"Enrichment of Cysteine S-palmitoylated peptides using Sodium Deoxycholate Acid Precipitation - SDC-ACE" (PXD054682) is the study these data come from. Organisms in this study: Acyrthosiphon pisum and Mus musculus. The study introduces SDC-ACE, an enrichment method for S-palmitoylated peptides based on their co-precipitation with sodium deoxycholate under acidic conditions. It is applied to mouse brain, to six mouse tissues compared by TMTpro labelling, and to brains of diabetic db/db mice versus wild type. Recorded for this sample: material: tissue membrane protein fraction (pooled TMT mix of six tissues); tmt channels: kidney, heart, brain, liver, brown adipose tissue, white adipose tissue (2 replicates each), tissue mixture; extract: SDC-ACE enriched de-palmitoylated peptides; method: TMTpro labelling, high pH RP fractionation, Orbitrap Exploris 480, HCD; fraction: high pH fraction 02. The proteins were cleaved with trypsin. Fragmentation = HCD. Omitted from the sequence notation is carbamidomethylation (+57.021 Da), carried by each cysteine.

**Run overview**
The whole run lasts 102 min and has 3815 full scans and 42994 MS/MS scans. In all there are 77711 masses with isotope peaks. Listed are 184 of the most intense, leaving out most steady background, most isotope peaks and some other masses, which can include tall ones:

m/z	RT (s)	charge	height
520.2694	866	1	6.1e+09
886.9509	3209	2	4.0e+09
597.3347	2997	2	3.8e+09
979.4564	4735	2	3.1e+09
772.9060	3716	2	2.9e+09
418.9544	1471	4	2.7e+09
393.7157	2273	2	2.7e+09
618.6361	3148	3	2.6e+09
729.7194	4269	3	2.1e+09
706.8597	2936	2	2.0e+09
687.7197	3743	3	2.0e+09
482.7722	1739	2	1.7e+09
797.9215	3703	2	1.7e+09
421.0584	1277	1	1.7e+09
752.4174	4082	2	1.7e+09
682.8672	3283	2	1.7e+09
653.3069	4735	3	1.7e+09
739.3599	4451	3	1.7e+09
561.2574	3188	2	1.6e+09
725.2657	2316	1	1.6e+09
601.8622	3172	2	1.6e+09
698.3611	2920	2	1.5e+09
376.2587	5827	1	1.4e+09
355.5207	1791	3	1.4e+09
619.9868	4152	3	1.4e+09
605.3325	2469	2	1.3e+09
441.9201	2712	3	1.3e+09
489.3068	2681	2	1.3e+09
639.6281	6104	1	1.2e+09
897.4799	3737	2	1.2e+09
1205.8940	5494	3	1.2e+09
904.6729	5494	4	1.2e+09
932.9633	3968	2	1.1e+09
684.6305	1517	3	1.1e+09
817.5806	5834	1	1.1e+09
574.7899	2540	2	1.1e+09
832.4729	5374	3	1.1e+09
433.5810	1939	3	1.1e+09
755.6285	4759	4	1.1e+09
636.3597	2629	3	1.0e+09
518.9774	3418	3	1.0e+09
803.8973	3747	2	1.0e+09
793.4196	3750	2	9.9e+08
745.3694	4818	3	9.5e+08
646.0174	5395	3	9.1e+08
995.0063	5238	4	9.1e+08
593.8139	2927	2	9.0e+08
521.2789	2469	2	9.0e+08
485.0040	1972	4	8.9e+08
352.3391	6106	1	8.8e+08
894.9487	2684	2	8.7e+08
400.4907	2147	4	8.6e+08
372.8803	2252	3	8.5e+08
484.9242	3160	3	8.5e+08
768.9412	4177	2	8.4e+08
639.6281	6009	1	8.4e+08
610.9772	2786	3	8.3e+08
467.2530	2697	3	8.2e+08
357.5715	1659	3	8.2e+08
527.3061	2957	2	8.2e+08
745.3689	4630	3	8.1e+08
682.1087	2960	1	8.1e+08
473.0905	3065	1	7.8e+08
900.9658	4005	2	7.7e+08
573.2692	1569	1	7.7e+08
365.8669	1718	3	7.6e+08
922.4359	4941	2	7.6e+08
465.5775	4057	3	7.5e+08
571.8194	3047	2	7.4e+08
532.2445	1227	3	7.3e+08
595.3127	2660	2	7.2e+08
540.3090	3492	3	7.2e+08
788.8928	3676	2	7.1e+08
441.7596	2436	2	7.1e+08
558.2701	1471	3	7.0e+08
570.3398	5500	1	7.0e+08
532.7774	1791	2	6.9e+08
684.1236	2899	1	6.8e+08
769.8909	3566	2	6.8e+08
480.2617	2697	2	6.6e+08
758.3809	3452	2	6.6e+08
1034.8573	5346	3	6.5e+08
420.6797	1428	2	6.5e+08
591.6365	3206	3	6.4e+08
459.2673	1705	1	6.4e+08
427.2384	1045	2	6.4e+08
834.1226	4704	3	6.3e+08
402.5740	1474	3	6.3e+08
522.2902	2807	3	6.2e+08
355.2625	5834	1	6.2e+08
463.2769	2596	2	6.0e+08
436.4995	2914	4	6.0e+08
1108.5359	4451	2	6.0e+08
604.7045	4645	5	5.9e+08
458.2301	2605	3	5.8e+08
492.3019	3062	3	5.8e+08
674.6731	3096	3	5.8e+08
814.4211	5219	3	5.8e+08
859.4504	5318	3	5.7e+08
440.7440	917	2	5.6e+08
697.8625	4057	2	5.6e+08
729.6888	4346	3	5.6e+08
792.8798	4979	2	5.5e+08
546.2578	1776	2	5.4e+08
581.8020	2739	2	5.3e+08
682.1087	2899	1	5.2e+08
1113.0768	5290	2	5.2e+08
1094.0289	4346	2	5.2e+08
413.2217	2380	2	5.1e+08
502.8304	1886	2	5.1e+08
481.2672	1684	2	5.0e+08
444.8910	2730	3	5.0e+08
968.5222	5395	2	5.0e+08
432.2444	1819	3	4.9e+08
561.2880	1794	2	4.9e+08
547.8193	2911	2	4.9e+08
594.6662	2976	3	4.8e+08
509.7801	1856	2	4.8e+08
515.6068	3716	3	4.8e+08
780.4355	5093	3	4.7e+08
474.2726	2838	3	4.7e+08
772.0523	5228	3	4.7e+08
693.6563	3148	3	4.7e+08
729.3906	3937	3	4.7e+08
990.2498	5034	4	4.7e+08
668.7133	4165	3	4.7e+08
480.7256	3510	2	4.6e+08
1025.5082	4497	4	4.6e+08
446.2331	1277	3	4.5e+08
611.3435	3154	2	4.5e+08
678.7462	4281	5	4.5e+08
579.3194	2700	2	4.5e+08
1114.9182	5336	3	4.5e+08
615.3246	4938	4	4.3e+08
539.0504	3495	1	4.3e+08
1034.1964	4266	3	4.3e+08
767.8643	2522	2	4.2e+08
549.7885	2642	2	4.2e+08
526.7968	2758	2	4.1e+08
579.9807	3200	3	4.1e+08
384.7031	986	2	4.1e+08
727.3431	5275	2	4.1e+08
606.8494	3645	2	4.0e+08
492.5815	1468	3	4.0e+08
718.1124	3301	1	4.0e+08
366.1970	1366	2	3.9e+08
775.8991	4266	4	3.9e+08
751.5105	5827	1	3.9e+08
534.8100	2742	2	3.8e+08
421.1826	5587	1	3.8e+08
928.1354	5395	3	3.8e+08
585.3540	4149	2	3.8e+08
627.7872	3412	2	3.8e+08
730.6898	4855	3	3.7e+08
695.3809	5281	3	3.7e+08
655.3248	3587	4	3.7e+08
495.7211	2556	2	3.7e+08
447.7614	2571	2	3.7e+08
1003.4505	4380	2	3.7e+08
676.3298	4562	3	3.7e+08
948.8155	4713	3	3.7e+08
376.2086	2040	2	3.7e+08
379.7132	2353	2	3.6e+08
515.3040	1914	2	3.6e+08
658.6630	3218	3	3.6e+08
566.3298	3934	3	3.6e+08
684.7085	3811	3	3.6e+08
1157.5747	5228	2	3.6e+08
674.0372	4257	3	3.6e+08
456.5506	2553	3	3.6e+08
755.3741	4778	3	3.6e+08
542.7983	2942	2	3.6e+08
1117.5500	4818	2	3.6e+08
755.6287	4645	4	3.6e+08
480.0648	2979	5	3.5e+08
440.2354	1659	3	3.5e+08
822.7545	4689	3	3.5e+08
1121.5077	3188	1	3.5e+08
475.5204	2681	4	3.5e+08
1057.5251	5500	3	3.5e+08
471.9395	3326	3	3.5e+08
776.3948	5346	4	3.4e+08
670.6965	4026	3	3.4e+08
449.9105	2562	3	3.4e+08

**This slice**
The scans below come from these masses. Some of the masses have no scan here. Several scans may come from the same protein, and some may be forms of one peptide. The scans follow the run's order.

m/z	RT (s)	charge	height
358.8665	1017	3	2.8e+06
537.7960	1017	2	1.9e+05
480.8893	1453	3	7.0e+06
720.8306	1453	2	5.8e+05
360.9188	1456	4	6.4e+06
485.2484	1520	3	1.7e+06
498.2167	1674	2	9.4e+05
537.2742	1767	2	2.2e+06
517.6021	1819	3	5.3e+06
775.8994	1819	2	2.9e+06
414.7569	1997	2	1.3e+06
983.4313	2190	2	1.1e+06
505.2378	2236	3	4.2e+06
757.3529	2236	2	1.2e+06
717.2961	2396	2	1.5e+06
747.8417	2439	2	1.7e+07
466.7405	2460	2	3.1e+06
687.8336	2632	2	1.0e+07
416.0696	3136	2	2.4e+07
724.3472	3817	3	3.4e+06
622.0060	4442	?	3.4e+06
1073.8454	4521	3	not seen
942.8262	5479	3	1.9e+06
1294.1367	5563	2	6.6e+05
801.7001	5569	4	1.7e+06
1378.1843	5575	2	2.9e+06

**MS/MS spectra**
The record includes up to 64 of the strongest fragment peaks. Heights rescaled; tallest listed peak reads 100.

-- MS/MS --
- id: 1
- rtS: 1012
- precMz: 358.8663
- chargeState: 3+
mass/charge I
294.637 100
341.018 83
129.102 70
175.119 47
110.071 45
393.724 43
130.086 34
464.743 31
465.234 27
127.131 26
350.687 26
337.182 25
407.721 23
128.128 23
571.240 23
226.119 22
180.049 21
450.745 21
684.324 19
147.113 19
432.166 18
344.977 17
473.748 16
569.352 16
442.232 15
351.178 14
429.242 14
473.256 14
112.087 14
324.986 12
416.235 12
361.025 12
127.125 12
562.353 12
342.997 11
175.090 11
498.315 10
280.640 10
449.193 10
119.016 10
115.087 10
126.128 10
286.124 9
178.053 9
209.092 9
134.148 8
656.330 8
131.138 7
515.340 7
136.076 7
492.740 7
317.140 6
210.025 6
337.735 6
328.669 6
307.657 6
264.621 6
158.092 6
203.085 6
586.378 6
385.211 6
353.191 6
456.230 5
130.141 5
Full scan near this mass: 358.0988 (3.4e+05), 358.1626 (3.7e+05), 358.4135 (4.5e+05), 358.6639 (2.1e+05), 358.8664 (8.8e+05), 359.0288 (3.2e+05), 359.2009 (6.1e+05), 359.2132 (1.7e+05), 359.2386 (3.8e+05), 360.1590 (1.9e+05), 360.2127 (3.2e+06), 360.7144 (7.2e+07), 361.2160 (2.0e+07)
Shortlist:
1. RCDRILNK (99%)
Fragment annotation: 147.113 -> y1 +K, 317.140 -> b2 +RC, 432.166 -> b3 +D, 294.637 -> b4^2 +R, 351.178 -> b5^2 +I, 407.721 -> b6^2 +L, 464.743 -> b7^2 +N, 129.102 -> y1-H2O, 130.086 -> y1-NH3, 571.240 -> b4-NH3, 286.124 -> b4-NH3^2, 684.324 -> b5-NH3, 456.230 -> b7-NH3^2, 353.191 -> p-NH3^3, 112.087 -> imm. R-NH3

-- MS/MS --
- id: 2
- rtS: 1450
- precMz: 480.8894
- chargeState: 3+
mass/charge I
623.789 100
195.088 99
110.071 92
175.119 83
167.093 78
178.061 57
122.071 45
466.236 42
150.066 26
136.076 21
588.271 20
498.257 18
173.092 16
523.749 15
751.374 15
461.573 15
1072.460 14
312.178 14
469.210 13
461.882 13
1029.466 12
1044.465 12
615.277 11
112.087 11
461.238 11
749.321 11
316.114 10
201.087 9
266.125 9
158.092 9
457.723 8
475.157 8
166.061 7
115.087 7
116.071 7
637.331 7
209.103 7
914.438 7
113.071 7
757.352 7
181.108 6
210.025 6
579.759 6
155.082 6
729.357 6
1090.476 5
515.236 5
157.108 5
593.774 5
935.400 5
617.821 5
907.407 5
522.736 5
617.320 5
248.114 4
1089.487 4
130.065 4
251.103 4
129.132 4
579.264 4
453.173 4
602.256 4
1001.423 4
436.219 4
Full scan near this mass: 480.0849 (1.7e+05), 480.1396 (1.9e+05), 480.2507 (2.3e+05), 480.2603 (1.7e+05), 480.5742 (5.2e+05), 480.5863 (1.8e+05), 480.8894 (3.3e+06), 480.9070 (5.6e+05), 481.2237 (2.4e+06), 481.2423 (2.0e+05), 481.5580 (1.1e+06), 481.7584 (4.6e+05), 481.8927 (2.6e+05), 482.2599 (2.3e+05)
Shortlist:
1. GHAEDYNRWHR (99%)
Fragment annotation: 175.119 -> y1 +R, 312.178 -> y2 +H, 498.257 -> y3 +W, 466.236 -> y6^2 +YNR, 523.749 -> y7^2 +D, 588.271 -> y8^2 +E, 623.789 -> y9^2 +A, 461.882 -> y10^3 +H, 195.088 -> b2 +GH, 266.125 -> b3 +A, 157.108 -> y1-H2O, 158.092 -> y1-NH3, 637.331 -> y4-NH3, 751.374 -> y5-NH3, 914.438 -> y6-NH3, 457.723 -> y6-NH3^2, 1029.466 -> y7-NH3, 515.236 -> y7-NH3^2, 579.264 -> y8-H2O^2, 579.759 -> y8-NH3^2, 615.277 -> y9-NH3^2, 248.114 -> b3-H2O, 167.093 -> a2, 173.092 -> int(AE-CO), 181.108 -> int(HA-CO), 201.087 -> int(AE), 209.103 -> int(HA), 316.114 -> int(AED), 453.173 -> int(HAED), 110.071 -> imm. H, 112.087 -> imm. R-NH3, 136.076 -> imm. Y

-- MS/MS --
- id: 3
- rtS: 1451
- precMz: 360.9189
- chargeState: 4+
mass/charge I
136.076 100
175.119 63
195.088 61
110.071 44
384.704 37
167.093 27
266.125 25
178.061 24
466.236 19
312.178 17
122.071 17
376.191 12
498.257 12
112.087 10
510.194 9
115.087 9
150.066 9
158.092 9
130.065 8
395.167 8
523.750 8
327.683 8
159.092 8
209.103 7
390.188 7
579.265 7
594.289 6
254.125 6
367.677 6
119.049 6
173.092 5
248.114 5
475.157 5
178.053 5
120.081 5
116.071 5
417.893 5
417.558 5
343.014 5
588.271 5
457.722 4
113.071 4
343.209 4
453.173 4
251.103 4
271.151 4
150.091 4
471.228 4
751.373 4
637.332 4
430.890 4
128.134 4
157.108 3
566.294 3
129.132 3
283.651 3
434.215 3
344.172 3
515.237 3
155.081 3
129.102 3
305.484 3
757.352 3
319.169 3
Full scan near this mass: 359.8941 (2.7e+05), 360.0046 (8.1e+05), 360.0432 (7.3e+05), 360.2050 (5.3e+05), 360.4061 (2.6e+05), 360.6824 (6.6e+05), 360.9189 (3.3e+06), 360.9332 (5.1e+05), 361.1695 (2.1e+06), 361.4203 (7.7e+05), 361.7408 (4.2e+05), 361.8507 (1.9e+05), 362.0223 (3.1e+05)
The same neutral mass as scan 2, in a different charge state and at about the same time. Shared peaks include that scan's b2, b3, y1, y2, y3, y6^2, y7^2 and y8^2.
Shortlist:
1. GHAEDYNRWHR (99%)
Fragment annotation: 175.119 -> y1 +R, 312.178 -> y2 +H, 498.257 -> y3 +W, 327.683 -> y4^2 +R, 384.704 -> y5^2 +N, 466.236 -> y6^2 +Y, 523.750 -> y7^2 +D, 588.271 -> y8^2 +E, 195.088 -> b2 +GH, 266.125 -> b3 +A, 395.167 -> b4 +E, 510.194 -> b5 +D, 157.108 -> y1-H2O, 158.092 -> y1-NH3, 637.332 -> y4-NH3, 319.169 -> y4-NH3^2, 751.373 -> y5-NH3, 376.191 -> y5-NH3^2, 457.722 -> y6-NH3^2, 515.237 -> y7-NH3^2, 579.265 -> y8-H2O^2, 248.114 -> b3-H2O, 167.093 -> a2, 209.103 -> int(HA), 271.151 -> int(NR), 434.215 -> int(YNR), 453.173 -> int(HAED), 594.289 -> int(NRWH), 110.071 -> imm. H, 112.087 -> imm. R-NH3, 136.076 -> imm. Y, 159.092 -> imm. W

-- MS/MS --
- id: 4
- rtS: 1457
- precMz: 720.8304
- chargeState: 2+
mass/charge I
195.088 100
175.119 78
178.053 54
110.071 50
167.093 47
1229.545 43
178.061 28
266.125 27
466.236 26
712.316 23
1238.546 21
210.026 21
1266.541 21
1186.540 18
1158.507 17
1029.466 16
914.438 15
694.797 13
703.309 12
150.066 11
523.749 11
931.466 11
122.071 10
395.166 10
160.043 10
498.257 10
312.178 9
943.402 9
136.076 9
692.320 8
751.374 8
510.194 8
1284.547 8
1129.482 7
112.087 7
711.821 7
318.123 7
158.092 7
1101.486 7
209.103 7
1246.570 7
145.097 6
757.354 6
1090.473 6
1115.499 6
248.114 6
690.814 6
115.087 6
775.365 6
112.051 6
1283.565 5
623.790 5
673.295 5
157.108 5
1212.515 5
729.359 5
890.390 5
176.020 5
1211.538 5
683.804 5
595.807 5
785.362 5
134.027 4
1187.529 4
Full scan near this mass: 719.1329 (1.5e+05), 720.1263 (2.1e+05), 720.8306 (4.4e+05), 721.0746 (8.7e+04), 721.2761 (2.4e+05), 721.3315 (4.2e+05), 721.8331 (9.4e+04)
The same neutral mass as scan 2, at another charge and at about the same time. Shared peaks include that scan's b2, b3, y1, y2, y3, y6^2, y7^2 and y9^2.
Shortlist:
1. GHAEDYNRWHR (99%)
Fragment annotation: 175.119 -> y1 +R, 312.178 -> y2 +H, 498.257 -> y3 +W, 931.466 -> y6 +YNR, 466.236 -> y6^2, 523.749 -> y7^2 +D, 1246.570 -> y9 +AE, 623.790 -> y9^2, 692.320 -> y10^2 +H, 195.088 -> b2 +GH, 266.125 -> b3 +A, 395.166 -> b4 +E, 510.194 -> b5 +D, 943.402 -> b8 +YNR, 1129.482 -> b9 +W, 1266.541 -> b10 +H, 157.108 -> y1-H2O, 158.092 -> y1-NH3, 751.374 -> y5-NH3, 914.438 -> y6-NH3, 1029.466 -> y7-NH3, 1158.507 -> y8-NH3, 1229.545 -> y9-NH3, 683.804 -> y10-NH3^2, 248.114 -> b3-H2O, 167.093 -> a2, 1101.486 -> a9, 1238.546 -> a10, 711.821 -> p-H2O^2, 712.316 -> p-NH3^2, 209.103 -> int(HA), 110.071 -> imm. H, 112.087 -> imm. R-NH3, 136.076 -> imm. Y

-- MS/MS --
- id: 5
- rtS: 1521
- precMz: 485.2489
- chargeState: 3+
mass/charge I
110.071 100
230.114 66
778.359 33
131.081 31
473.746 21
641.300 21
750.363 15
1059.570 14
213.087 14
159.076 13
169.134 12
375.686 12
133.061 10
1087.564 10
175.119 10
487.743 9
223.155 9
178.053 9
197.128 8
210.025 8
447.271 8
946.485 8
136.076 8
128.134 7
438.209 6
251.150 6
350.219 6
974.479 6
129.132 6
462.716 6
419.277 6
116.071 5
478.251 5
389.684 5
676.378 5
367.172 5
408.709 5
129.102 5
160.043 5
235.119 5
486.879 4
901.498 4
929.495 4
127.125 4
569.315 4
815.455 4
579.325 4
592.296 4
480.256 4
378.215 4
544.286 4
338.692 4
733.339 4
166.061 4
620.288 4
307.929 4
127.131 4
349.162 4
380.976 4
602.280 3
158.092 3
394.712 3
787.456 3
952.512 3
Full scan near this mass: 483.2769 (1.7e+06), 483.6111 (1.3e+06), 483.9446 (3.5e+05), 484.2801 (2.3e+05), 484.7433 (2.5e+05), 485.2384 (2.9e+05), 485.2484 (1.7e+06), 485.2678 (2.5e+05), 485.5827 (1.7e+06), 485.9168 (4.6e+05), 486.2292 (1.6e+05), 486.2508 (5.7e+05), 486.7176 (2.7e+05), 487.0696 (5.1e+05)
Shortlist:
1. SANPRDHPVIHPN (99%)
Fragment annotation: 133.061 -> y1 +N, 230.114 -> y2 +P, 367.172 -> y3 +H, 480.256 -> y4 +I, 579.325 -> y5 +V, 676.378 -> y6 +P, 338.692 -> y6^2, 159.076 -> b2 +SA, 641.300 -> b6, 778.359 -> b7 +H, 389.684 -> b7^2, 438.209 -> b8^2 +P, 974.479 -> b9 +V, 487.743 -> b9^2, 1087.564 -> b10 +I, 544.286 -> b10^2, 213.087 -> y2-NH3, 349.162 -> y3-H2O, 131.081 -> a2, 750.363 -> a7, 946.485 -> a9, 1059.570 -> a10, 169.134 -> int(PV-CO), 197.128 -> int(PV), 223.155 -> int(IH-CO), 235.119 -> int(HP), 251.150 -> int(IH), 350.219 -> int(VIH), 447.271 -> int(HPVI), 110.071 -> imm. H

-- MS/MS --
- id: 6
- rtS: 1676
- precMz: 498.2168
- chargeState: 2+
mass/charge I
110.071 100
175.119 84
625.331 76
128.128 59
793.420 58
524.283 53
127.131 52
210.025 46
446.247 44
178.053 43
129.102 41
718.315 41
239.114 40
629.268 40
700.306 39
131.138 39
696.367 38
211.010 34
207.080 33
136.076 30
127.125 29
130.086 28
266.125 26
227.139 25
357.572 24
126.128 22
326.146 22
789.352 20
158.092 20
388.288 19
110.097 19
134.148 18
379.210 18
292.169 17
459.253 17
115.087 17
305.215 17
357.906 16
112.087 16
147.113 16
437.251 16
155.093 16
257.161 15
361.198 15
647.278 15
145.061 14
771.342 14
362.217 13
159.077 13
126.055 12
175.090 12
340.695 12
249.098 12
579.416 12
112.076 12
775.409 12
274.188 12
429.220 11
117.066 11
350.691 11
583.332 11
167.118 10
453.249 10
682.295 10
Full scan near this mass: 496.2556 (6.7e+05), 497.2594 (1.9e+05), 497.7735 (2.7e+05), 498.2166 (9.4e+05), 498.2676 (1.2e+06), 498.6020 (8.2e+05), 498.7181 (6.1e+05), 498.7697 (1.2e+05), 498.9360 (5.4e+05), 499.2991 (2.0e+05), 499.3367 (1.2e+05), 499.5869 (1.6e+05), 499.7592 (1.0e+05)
Shortlist:
1. THSYGTAAMG (99%)
Fragment annotation: 207.080 -> y2 +MG, 239.114 -> b2 +TH, 326.146 -> b3 +S, 647.278 -> b6 +YGT, 718.315 -> b7 +A, 789.352 -> b8 +A, 629.268 -> b6-H2O, 700.306 -> b7-H2O, 771.342 -> b8-H2O, 110.071 -> imm. H, 136.076 -> imm. Y

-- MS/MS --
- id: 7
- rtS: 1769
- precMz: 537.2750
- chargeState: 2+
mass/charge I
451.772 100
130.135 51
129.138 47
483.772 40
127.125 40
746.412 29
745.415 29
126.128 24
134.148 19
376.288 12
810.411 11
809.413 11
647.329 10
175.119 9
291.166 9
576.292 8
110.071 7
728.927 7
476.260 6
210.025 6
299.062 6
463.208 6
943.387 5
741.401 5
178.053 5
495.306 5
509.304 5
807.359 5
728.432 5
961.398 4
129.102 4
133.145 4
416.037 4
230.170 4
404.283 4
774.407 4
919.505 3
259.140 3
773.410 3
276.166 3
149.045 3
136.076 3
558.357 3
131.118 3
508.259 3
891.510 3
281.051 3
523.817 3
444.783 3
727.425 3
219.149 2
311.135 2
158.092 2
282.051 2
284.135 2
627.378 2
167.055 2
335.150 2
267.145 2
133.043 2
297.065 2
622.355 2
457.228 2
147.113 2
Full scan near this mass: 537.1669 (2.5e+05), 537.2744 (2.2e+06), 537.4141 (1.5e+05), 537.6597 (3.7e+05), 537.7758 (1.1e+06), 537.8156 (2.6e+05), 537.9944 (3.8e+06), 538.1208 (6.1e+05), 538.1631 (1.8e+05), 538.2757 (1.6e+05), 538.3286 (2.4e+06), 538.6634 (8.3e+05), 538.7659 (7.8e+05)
Shortlist: no confident match

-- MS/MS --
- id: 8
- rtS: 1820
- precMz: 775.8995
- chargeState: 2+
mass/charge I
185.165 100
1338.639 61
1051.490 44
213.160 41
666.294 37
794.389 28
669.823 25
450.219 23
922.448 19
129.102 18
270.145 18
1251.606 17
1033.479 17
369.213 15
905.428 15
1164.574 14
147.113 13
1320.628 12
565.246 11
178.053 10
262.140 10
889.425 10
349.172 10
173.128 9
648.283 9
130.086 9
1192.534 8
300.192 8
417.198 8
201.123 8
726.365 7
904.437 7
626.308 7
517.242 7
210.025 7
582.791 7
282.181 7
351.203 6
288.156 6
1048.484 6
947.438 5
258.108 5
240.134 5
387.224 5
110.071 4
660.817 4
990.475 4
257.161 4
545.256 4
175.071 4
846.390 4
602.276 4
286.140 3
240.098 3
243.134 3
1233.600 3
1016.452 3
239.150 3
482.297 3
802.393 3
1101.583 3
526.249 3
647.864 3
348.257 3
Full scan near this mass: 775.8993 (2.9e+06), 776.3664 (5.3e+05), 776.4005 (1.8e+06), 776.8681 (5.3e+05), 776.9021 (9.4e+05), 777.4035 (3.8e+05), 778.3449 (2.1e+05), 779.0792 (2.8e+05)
Shortlist:
1. VISSIEQKTDTSDK (99%)
Fragment annotation: 147.113 -> y1 +K, 262.140 -> y2 +D, 349.172 -> y3 +S, 450.219 -> y4 +T, 565.246 -> y5 +D, 666.294 -> y6 +T, 794.389 -> y7 +K, 922.448 -> y8 +Q, 1051.490 -> y9 +E, 526.249 -> y9^2, 1164.574 -> y10 +I, 582.791 -> y10^2, 1251.606 -> y11 +S, 626.308 -> y11^2, 1338.639 -> y12 +S, 669.823 -> y12^2, 726.365 -> y13^2 +I, 213.160 -> b2 +VI, 300.192 -> b3 +S, 387.224 -> b4 +S, 1101.583 -> b10, 129.102 -> y1-H2O, 130.086 -> y1-NH3, 648.283 -> y6-H2O, 904.437 -> y8-H2O, 905.428 -> y8-NH3, 1033.479 -> y9-H2O, 517.242 -> y9-H2O^2, 1233.600 -> y11-H2O, 1320.628 -> y12-H2O, 660.817 -> y12-H2O^2, 282.181 -> b3-H2O, 369.213 -> b4-H2O, 482.297 -> b5-H2O, 185.165 -> a2, 173.128 -> int(IS-CO), 175.071 -> int(SS), 201.123 -> int(IS), 240.098 -> int(EQ-H2O), 243.134 -> int(IE), 257.161 -> int(QK), 258.108 -> int(EQ), 270.145 -> int(ISS-H2O), 288.156 -> int(ISS), 417.198 -> int(SSIE)

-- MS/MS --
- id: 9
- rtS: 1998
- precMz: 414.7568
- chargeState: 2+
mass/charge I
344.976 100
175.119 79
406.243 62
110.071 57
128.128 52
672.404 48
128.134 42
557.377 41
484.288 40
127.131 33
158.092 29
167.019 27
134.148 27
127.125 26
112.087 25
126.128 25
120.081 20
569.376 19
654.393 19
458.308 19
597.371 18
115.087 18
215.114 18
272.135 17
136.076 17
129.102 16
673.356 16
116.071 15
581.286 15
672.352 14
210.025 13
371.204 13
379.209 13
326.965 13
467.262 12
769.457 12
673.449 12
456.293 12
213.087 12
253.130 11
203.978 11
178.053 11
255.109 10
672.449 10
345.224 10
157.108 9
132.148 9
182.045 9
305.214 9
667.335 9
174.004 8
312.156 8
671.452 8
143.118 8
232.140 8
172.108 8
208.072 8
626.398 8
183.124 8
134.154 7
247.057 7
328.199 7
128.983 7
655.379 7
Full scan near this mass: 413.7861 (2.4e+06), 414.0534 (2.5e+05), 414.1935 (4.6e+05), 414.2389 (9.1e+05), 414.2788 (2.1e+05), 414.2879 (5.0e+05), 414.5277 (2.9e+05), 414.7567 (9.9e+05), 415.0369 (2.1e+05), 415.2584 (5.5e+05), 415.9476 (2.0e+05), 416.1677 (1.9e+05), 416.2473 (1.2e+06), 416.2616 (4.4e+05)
Shortlist:
1. RDVLLGR (99%)
Fragment annotation: 175.119 -> y1 +R, 232.140 -> y2 +G, 345.224 -> y3 +L, 458.308 -> y4 +L, 557.377 -> y5 +V, 672.404 -> y6 +D, 272.135 -> b2 +RD, 371.204 -> b3 +V, 484.288 -> b4 +L, 597.371 -> b5 +L, 654.393 -> b6 +G, 157.108 -> y1-H2O, 158.092 -> y1-NH3, 215.114 -> y2-NH3, 328.199 -> y3-NH3, 655.379 -> y6-NH3, 255.109 -> b2-NH3, 467.262 -> b4-NH3, 456.293 -> a4, 569.376 -> a5, 626.398 -> a6, 406.243 -> p-NH3^2, 112.087 -> imm. R-NH3

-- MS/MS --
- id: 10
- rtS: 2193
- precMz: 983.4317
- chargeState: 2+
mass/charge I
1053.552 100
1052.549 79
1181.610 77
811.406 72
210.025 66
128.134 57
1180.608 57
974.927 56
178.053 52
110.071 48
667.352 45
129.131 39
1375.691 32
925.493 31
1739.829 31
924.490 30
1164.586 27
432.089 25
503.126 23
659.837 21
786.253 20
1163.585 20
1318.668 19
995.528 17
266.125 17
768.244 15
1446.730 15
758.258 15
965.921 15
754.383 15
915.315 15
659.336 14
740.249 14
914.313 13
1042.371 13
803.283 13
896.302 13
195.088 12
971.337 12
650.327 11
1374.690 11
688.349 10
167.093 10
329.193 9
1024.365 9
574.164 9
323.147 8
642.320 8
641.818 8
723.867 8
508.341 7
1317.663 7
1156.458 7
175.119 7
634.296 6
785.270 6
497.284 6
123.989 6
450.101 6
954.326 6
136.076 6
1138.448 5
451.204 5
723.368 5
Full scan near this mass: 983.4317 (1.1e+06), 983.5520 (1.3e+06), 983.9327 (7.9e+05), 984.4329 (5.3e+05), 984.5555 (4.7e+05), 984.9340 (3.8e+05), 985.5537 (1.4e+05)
Shortlist: not identified

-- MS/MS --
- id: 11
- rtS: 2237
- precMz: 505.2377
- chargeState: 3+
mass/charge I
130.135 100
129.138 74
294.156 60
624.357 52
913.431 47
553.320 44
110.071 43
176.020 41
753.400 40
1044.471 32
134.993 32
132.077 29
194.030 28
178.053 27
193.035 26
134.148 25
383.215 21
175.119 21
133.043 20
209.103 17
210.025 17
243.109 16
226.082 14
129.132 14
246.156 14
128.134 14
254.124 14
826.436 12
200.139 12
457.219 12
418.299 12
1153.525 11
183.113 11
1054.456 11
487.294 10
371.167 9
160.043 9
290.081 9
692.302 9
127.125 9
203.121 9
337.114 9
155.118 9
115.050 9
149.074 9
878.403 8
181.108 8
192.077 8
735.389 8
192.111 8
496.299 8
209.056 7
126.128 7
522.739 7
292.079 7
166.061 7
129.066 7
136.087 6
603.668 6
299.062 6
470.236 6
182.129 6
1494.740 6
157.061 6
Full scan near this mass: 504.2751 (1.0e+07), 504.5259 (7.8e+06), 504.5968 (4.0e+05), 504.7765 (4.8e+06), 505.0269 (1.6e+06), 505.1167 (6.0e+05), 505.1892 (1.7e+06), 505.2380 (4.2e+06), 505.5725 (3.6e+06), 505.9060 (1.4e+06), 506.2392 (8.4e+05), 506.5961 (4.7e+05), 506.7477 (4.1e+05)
Shortlist:
1. NQQVMCEAGLHAR (99%)
Fragment annotation: 175.119 -> y1 +R, 246.156 -> y2 +A, 383.215 -> y3 +H, 192.111 -> y3^2, 496.299 -> y4 +L, 553.320 -> y5 +G, 624.357 -> y6 +A, 753.400 -> y7 +E, 913.431 -> y8 +C, 457.219 -> y8^2, 1044.471 -> y9 +M, 522.739 -> y9^2, 243.109 -> b2 +NQ, 371.167 -> b3 +Q, 470.236 -> b4 +V, 735.389 -> y7-H2O, 226.082 -> b2-NH3, 110.071 -> imm. H, 133.043 -> imm. C(cam)

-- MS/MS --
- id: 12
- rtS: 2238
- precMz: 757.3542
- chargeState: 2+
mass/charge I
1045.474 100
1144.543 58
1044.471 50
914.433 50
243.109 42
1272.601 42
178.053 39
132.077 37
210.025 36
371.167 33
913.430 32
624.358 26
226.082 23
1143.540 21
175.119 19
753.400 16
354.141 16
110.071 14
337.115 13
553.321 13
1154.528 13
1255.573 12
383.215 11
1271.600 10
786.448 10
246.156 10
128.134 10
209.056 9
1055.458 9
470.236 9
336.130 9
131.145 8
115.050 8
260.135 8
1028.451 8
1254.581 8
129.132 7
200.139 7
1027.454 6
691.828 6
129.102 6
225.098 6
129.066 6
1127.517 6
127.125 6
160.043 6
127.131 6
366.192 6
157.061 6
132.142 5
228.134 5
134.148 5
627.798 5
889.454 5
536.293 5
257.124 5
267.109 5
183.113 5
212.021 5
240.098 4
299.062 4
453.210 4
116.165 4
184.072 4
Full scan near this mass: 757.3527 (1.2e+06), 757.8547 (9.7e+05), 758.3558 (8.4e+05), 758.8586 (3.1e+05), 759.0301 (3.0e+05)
The same neutral mass as scan 11, in a different charge state and at about the same time. Shared peaks include that scan's y1, y2, y3, y5, y6, y7, y8 and y9.
Shortlist:
1. NQQVMCEAGLHAR (99%)
Fragment annotation: 175.119 -> y1 +R, 246.156 -> y2 +A, 383.215 -> y3 +H, 553.321 -> y5 +GL, 624.358 -> y6 +A, 753.400 -> y7 +E, 913.430 -> y8 +C, 1044.471 -> y9 +M, 1143.540 -> y10 +V, 1271.600 -> y11 +Q, 243.109 -> b2 +NQ, 371.167 -> b3 +Q, 470.236 -> b4 +V, 366.192 -> y3-NH3, 536.293 -> y5-NH3, 1027.454 -> y9-NH3, 1254.581 -> y11-NH3, 225.098 -> b2-H2O, 226.082 -> b2-NH3, 354.141 -> b3-NH3, 453.210 -> b4-NH3, 110.071 -> imm. H, 1028.451 -> y9-NH3 13C

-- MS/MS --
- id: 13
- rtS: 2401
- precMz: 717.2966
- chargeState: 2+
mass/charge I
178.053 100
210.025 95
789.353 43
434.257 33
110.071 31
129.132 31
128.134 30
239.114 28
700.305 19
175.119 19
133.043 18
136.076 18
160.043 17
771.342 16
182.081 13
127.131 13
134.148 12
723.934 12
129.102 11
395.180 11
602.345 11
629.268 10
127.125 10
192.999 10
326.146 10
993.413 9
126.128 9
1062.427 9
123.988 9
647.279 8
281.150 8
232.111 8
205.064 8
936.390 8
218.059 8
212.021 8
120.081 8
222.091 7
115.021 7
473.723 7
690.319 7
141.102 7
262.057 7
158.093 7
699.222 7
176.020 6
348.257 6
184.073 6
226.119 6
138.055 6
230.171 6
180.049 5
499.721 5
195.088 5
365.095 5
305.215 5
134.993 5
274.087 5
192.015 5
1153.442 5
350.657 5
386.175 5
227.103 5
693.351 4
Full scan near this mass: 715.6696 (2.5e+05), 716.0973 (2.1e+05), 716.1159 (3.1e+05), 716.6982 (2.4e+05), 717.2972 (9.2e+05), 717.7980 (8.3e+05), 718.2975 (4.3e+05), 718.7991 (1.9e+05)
Against scan 6, this peptide measures about 438.16 Da heavier. The peaks in common include that scan's b2, b3, b6 and b8.
Shortlist:
1. THSYGTAAM(+15.99)GCVY (99%)
Fragment annotation: 182.081 -> y1 +Y, 281.150 -> y2 +V, 239.114 -> b2 +TH, 326.146 -> b3 +S, 647.279 -> b6 +YGT, 789.353 -> b8 +AA, 395.180 -> b8^2, 936.390 -> b9 +M(+15.99), 993.413 -> b10 +G, 1153.442 -> b11 +C, 629.268 -> b6-H2O, 700.305 -> b7-H2O, 350.657 -> b7-H2O^2, 771.342 -> b8-H2O, 386.175 -> b8-H2O^2, 365.095 -> int(M(+15.99)GC), 110.071 -> imm. H, 133.043 -> imm. C(cam), 136.076 -> imm. Y

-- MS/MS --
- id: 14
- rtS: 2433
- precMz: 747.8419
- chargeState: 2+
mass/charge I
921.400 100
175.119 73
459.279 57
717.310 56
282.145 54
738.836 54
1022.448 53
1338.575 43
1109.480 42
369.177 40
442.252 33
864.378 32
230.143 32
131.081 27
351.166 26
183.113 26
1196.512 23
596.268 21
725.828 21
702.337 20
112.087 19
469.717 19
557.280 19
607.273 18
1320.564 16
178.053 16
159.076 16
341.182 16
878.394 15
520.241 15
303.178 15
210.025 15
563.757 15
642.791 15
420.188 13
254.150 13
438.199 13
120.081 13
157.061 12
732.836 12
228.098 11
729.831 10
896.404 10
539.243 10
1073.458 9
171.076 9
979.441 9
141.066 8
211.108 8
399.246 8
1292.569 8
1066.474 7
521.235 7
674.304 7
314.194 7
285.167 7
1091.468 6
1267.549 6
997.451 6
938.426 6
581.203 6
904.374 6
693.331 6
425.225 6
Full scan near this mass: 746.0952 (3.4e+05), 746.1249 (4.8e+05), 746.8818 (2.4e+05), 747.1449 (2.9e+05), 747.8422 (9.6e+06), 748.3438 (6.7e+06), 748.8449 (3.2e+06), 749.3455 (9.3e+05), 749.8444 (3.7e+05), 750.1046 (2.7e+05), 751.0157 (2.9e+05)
Shortlist:
1. (-17.03)-QVASSTGFCDQRR (99%)
Fragment annotation: 175.119 -> y1 +R, 459.279 -> y3 +QR, 938.426 -> y7, 469.717 -> y7^2, 520.241 -> y8^2 +T, 563.757 -> y9^2 +S, 607.273 -> y10^2 +S, 642.791 -> y11^2 +A, 211.108 -> b2 +(-17.03)-QV, 282.145 -> b3 +A, 369.177 -> b4 +S, 1320.564 -> b12, 314.194 -> y2-NH3, 442.252 -> y3-NH3, 557.280 -> y4-NH3, 717.310 -> y5-NH3, 864.378 -> y6-NH3, 921.400 -> y7-NH3, 1022.448 -> y8-NH3, 1109.480 -> y9-NH3, 1196.512 -> y10-NH3, 1267.549 -> y11-NH3, 351.166 -> b4-H2O, 438.199 -> b5-H2O, 539.243 -> b6-H2O, 596.268 -> b7-H2O, 183.113 -> a2, 254.150 -> a3, 341.182 -> a4, 1292.569 -> a12, 738.836 -> p-H2O^2, 131.081 -> int(AS-CO), 141.066 -> int(AS-H2O), 159.076 -> int(AS), 285.167 -> int(QR), 112.087 -> imm. R-NH3, 120.081 -> imm. F

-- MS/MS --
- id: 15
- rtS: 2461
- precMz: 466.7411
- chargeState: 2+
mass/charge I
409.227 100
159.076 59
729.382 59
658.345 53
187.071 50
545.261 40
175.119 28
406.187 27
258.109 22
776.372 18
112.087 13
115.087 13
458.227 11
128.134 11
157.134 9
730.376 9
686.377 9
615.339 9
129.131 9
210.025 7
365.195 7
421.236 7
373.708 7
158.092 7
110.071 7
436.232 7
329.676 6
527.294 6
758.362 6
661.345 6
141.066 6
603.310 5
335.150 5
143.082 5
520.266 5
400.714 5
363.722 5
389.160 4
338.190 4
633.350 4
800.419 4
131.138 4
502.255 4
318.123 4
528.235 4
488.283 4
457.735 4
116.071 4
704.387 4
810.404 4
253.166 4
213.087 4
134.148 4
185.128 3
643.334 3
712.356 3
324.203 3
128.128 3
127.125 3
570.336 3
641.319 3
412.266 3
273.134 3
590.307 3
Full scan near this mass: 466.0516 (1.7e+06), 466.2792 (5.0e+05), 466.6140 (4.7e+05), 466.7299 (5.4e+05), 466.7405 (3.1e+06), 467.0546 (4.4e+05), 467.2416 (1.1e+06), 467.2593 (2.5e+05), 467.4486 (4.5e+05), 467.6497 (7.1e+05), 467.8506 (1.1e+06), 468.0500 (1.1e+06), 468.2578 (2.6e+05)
Shortlist:
1. DAALRACR (99%)
Fragment annotation: 175.119 -> y1 +R, 335.150 -> y2 +C, 406.187 -> y3 +A, 338.190 -> y5^2 +LR, 373.708 -> y6^2 +A, 409.227 -> y7^2 +A, 187.071 -> b2 +DA, 258.109 -> b3 +A, 527.294 -> b5 +LR, 758.362 -> b7 +AC, 158.092 -> y1-NH3, 318.123 -> y2-NH3, 389.160 -> y3-NH3, 545.261 -> y4-NH3, 273.134 -> y4-NH3^2, 658.345 -> y5-NH3, 329.676 -> y5-NH3^2, 729.382 -> y6-NH3, 365.195 -> y6-NH3^2, 800.419 -> y7-NH3, 400.714 -> y7-NH3^2, 159.076 -> a2, 457.735 -> p-H2O^2, 458.227 -> p-NH3^2, 115.087 -> int(AA-CO), 143.082 -> int(AA), 157.134 -> int(AL-CO), 185.128 -> int(AL), 412.266 -> int(AALR), 112.087 -> imm. R-NH3

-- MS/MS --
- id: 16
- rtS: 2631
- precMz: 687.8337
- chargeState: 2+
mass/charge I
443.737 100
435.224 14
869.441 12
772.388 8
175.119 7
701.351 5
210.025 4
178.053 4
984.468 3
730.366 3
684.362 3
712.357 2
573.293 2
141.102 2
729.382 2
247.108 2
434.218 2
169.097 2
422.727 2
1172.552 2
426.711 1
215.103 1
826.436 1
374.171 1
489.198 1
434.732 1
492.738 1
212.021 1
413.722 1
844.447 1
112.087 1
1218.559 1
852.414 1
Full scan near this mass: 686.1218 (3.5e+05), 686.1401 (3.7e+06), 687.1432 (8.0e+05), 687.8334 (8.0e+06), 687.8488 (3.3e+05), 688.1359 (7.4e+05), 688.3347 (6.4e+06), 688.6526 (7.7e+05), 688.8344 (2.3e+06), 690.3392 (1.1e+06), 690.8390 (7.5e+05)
Shortlist:
1. (-17.03)-QYVDPAQRCVR (90%)
Fragment annotation: 175.119 -> y1 +R, 434.218 -> y3 +CV, 443.737 -> y7^2, 374.171 -> b3 +(-17.03)-QYV, 489.198 -> b4 +D, 573.293 -> y4-NH3, 701.351 -> y5-NH3, 772.388 -> y6-NH3, 869.441 -> y7-NH3, 435.224 -> y7-NH3^2, 984.468 -> y8-NH3, 492.738 -> y8-NH3^2, 247.108 -> a2, 141.102 -> int(PA-CO), 169.097 -> int(PA), 215.103 -> int(VD), 712.357 -> int(PAQRCV), 112.087 -> imm. R-NH3

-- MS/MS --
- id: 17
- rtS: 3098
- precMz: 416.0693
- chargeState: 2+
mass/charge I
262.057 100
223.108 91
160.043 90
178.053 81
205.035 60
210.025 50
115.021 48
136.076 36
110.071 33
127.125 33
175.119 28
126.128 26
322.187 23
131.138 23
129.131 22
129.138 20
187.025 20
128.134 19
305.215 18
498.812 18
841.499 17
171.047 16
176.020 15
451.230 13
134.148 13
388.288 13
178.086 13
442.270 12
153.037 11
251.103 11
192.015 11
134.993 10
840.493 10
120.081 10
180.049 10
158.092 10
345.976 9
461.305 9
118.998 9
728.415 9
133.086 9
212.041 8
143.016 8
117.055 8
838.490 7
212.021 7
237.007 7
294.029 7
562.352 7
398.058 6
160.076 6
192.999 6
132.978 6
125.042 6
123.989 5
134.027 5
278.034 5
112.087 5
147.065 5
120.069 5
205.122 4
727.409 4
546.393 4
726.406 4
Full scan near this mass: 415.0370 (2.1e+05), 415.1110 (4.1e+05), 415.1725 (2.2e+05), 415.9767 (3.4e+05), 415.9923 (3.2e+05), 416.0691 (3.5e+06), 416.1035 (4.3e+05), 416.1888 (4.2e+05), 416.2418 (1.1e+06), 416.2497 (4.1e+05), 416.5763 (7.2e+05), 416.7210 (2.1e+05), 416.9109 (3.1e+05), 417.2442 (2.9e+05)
Shortlist: no reliable match

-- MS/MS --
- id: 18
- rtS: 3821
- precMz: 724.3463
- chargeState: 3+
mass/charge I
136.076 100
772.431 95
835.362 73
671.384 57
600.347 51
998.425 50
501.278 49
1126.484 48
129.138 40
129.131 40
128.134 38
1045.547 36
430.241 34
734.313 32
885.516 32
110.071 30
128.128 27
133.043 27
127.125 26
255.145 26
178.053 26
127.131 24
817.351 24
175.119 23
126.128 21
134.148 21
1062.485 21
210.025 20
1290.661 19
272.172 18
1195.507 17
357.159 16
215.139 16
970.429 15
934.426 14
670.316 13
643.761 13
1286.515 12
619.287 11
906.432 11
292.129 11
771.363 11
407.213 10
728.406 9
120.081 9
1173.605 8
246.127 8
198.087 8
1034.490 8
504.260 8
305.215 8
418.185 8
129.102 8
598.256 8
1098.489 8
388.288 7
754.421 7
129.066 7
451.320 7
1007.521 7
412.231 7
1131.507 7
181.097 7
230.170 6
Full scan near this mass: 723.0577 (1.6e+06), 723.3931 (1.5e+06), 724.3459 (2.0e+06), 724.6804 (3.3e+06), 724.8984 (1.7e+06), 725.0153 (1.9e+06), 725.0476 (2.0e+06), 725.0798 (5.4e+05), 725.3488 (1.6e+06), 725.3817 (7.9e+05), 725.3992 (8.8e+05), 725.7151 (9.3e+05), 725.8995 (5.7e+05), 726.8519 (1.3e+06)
Shortlist:
1. RSM(+15.99)IDDTYQCLTAVAGTPR (99%)
Fragment annotation: 175.119 -> y1 +R, 272.172 -> y2 +P, 430.241 -> y4 +GT, 501.278 -> y5 +A, 600.347 -> y6 +V, 671.384 -> y7 +A, 772.431 -> y8 +T, 885.516 -> y9 +L, 1045.547 -> y10 +C, 1173.605 -> y11 +Q, 504.260 -> b4, 619.287 -> b5 +D, 734.313 -> b6 +D, 835.362 -> b7 +T, 418.185 -> b7^2, 998.425 -> b8 +Y, 1126.484 -> b9 +Q, 1286.515 -> b10 +C, 643.761 -> b10^2, 255.145 -> y2-NH3, 412.231 -> y4-H2O, 754.421 -> y8-H2O, 670.316 -> b6-CH4SO, 771.363 -> b7-CH4SO, 817.351 -> b7-H2O, 934.426 -> b8-CH4SO, 1062.485 -> b9-CH4SO, 970.429 -> a8, 1098.489 -> a9, 129.066 -> int(AG), 215.139 -> int(LT), 292.129 -> int(YQ), 133.043 -> imm. C(cam), 136.076 -> imm. Y

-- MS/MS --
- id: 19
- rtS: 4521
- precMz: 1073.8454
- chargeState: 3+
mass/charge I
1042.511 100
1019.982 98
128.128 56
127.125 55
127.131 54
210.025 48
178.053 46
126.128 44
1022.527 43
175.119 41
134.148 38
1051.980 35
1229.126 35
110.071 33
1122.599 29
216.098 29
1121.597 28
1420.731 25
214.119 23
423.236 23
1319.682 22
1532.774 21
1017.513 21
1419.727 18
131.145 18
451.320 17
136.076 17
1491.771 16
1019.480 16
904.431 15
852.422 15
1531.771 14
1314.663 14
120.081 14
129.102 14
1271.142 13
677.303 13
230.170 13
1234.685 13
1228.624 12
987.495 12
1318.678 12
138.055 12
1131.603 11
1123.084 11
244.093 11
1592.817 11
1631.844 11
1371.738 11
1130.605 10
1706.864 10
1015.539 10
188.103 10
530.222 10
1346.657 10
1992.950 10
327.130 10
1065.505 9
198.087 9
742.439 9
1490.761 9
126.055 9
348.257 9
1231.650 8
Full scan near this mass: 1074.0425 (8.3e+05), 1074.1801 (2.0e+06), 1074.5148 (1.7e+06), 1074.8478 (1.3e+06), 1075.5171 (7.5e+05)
Shortlist:
1. NTDQASM(+15.99)PDNTAAQKVCHLVGINVTDFTR (90%)
Fragment annotation: 175.119 -> y1 +R, 423.236 -> y3 +FT, 852.422 -> y7, 1022.527 -> y9 +GI, 1121.597 -> y10 +V, 1234.685 -> y11 +L, 1371.738 -> y12 +H, 1531.771 -> y13 +C, 1228.624 -> y22^2, 216.098 -> b2 +NT, 530.222 -> b5 +DQA, 198.087 -> b2-H2O, 188.103 -> a2, 327.130 -> int(PDN), 110.071 -> imm. H, 120.081 -> imm. F, 1122.599 -> y10 13C, 1229.126 -> y22^2 13C, 1532.774 -> y13 13C

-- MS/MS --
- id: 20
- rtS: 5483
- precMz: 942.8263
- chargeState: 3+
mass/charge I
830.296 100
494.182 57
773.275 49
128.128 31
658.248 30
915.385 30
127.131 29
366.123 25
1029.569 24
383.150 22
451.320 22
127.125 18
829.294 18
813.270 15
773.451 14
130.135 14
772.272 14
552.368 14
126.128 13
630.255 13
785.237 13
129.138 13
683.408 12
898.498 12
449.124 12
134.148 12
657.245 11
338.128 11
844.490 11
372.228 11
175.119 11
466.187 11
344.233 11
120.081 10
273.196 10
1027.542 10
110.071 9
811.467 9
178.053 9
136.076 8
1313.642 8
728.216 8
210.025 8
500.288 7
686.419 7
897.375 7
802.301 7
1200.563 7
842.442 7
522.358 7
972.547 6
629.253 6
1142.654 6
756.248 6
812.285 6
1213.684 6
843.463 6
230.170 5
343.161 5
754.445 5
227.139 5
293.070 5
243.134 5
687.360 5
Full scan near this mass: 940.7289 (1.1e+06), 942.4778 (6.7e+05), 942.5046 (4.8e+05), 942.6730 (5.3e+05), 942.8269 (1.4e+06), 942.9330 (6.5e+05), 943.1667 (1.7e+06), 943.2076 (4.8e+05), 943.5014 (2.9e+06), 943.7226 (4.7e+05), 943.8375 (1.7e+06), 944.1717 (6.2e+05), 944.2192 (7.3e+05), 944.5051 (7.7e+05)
Shortlist:
1. NPEW(+31.99)GLRDTVLLEELGQASGLVLER (35%)
Fragment annotation: 175.119 -> y1 +R, 686.419 -> y6, 773.451 -> y7 +S, 844.490 -> y8 +A, 972.547 -> y9 +Q, 1029.569 -> y10 +G, 1142.654 -> y11 +L, 1200.563 -> b10, 1313.642 -> b11 +L

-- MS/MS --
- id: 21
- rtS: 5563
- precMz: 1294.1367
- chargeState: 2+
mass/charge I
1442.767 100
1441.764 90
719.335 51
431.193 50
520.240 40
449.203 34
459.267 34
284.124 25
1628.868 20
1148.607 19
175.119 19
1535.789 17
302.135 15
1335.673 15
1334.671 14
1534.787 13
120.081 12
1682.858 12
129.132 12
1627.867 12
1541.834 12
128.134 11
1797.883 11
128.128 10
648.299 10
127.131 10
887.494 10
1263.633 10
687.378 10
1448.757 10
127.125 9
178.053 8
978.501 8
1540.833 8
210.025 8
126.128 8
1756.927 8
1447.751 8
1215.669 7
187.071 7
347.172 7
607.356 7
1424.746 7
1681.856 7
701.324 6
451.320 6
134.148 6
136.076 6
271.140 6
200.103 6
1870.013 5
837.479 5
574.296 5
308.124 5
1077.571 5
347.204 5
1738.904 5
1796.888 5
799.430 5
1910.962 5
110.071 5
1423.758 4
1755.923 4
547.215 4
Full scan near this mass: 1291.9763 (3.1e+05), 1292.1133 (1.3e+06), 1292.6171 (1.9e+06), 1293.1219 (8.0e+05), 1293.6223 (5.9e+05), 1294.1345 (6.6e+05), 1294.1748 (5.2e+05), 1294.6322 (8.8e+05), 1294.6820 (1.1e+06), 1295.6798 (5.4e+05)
Shortlist:
1. SYGAGELLDFSLADAVNQEFLATR (99%)
Fragment annotation: 175.119 -> y1 +R, 347.204 -> y3 +AT, 607.356 -> y5 +FL, 978.501 -> y8 +NQE, 1077.571 -> y9 +V, 1148.607 -> y10 +A, 1263.633 -> y11 +D, 1334.671 -> y12 +A, 1447.751 -> y13 +L, 1534.787 -> y14 +S, 1681.856 -> y15 +F, 1796.888 -> y16 +D, 308.124 -> b3 +SYG, 547.215 -> b6-H2O, 120.081 -> imm. F, 136.076 -> imm. Y, 1335.673 -> y12 13C, 1448.757 -> y13 13C, 1535.789 -> y14 13C, 1682.858 -> y15 13C

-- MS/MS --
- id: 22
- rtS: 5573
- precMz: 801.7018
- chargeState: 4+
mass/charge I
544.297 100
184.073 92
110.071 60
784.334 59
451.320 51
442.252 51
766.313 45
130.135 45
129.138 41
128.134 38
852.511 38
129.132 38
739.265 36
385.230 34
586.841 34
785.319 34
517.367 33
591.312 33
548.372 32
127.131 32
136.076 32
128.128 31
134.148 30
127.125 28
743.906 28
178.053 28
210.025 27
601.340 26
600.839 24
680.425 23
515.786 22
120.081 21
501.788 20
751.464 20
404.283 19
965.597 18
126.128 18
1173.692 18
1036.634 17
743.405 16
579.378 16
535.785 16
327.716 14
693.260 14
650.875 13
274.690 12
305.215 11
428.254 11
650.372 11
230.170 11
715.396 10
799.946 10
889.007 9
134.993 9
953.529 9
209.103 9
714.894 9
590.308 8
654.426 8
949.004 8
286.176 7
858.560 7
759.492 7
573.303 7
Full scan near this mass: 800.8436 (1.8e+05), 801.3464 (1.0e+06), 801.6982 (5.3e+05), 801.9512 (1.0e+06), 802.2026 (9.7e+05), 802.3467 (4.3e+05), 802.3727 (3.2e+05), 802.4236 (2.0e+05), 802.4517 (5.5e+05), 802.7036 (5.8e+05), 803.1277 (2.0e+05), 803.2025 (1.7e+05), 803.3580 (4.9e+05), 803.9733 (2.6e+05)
Shortlist:
1. M(+15.99)IQTIGLSVGAAVAYIIAVLGLMFYCKKR at M+1 (35%)
2. ISSLVAQEVLSLGADVLPEYKLQAPRIHR at M+1 (20%)
Different peptides fit this precursor.
Fragment annotation under the best match: 573.303 -> y8^2, 743.405 -> y12^2, 799.946 -> y13^2 +I, 120.081 -> imm. F, 136.076 -> imm. Y, 743.906 -> y12^2 13C

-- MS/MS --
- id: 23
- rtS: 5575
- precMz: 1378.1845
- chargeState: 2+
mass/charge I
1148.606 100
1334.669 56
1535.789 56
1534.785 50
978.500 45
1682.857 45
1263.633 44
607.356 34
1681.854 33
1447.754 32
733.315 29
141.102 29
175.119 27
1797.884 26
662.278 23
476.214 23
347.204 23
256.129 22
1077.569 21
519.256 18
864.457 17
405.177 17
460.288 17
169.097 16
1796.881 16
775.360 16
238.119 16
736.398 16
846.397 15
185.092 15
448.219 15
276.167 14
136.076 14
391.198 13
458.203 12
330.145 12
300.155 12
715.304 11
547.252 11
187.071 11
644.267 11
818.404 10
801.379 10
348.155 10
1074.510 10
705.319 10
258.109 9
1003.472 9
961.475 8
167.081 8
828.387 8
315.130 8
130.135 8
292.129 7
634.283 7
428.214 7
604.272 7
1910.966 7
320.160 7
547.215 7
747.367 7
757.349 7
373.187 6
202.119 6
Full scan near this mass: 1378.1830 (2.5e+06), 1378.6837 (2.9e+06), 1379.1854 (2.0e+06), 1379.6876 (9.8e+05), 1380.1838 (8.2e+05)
Relative to scan 21, the neutral mass is about 168.10 Da heavier. Recurring here: that scan's y9, y10, y11, y12, y13, y14, y15 and y16. Moved by the same mass: that scan's b3 to 476.214 (b5 here).
Shortlist:
1. APSYGAGELLDFSLADAVNQEFLATR (99%)
Fragment annotation: 175.119 -> y1 +R, 276.167 -> y2 +T, 347.204 -> y3 +A, 460.288 -> y4 +L, 607.356 -> y5 +F, 736.398 -> y6 +E, 864.457 -> y7 +Q, 978.500 -> y8 +N, 1077.569 -> y9 +V, 1148.606 -> y10 +A, 1263.633 -> y11 +D, 1334.669 -> y12 +A, 1447.754 -> y13 +L, 1534.785 -> y14 +S, 1681.854 -> y15 +F, 1796.881 -> y16 +D, 169.097 -> b2 +AP, 256.129 -> b3 +S, 476.214 -> b5 +YG, 547.252 -> b6 +A, 604.272 -> b7 +G, 733.315 -> b8 +E, 846.397 -> b9 +L, 1074.510 -> b11 +LD, 961.475 -> y8-NH3, 238.119 -> b3-H2O, 458.203 -> b5-H2O, 715.304 -> b8-H2O, 828.387 -> b9-H2O, 141.102 -> a2, 448.219 -> a5, 519.256 -> a6, 705.319 -> a8, 818.404 -> a9, 167.081 -> int(PS-H2O), 185.092 -> int(PS), 187.071 -> int(GE), 258.109 -> int(QE), 292.129 -> int(YGA), 300.155 -> int(GEL), 315.130 -> int(GAGE), 330.145 -> int(PSY-H2O), 348.155 -> int(PSY), 405.177 -> int(QEF), 136.076 -> imm. Y, 1535.789 -> y14 13C, 1682.857 -> y15 13C, 1797.884 -> y16 13C

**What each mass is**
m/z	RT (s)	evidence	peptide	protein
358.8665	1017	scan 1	RCDRILNK	Atp2b4
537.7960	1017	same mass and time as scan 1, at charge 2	RCDRILNK	Atp2b4
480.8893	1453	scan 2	GHAEDYNRWHR	Chdh
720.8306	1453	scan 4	GHAEDYNRWHR	Chdh
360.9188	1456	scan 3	GHAEDYNRWHR	Chdh
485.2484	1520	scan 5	SANPRDHPVIHPN	Chdh
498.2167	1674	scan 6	THSYGTAAMG	Ndufa11
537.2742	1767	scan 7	unknown	-
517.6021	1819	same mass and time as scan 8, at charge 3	VISSIEQKTDTSDK	Ywhaq
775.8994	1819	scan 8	VISSIEQKTDTSDK	Ywhaq
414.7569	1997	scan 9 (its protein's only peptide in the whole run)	RDVLLGR	Zc3h7b (rests on one peptide)
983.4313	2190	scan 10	unknown	-
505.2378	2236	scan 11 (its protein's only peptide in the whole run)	NQQVMCEAGLHAR	Wdfy3 (rests on one peptide)
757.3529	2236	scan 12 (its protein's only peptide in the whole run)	NQQVMCEAGLHAR	Wdfy3 (rests on one peptide)
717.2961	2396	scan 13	THSYGTAAM(+15.99)GCVY	Ndufa11
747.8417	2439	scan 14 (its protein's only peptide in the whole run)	(-17.03)-QVASSTGFCDQRR	Dmd (rests on one peptide)
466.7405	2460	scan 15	DAALRACR	Cox5a
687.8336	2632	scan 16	(-17.03)-QYVDPAQRCVR	Mettl26
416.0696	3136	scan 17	unknown	-
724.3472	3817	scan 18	RSM(+15.99)IDDTYQCLTAVAGTPR	Ncdn
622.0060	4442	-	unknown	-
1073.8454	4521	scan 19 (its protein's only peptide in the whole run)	NTDQASM(+15.99)PDNTAAQKVCHLVGINVTDFTR	Myh11 (rests on one peptide)
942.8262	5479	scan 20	NPEW(+31.99)GLRDTVLLEELGQASGLVLER (only a guess)	Mettl26, if the peptide is right
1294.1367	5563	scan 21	SYGAGELLDFSLADAVNQEFLATR	Des
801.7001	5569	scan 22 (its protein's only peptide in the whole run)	M(+15.99)IQTIGLSVGAAVAYIIAVLGLMFYCKKR at M+1 (only a guess)	Ptk7, if the peptide is right (rests on one peptide)
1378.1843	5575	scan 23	APSYGAGELLDFSLADAVNQEFLATR	Des

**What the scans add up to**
- Scans 2, 3, 4 and 5: 2 peptides of Choline dehydrogenase, mitochondrial (Chdh, Q8BJ64). These scans cover residues 144-154 and 441-453 of its 596 residues.
- Scans 6 and 13: 2 peptides of NADH dehydrogenase [ubiquinone] 1 alpha subcomplex subunit 11 (Ndufa11, Q9D8B4). These scans cover residues 105-117 of its 141 residues.
- Scans 21 and 23: 2 peptides of Desmin (Des, P31001). These scans cover residues 79-104 of its 469 residues.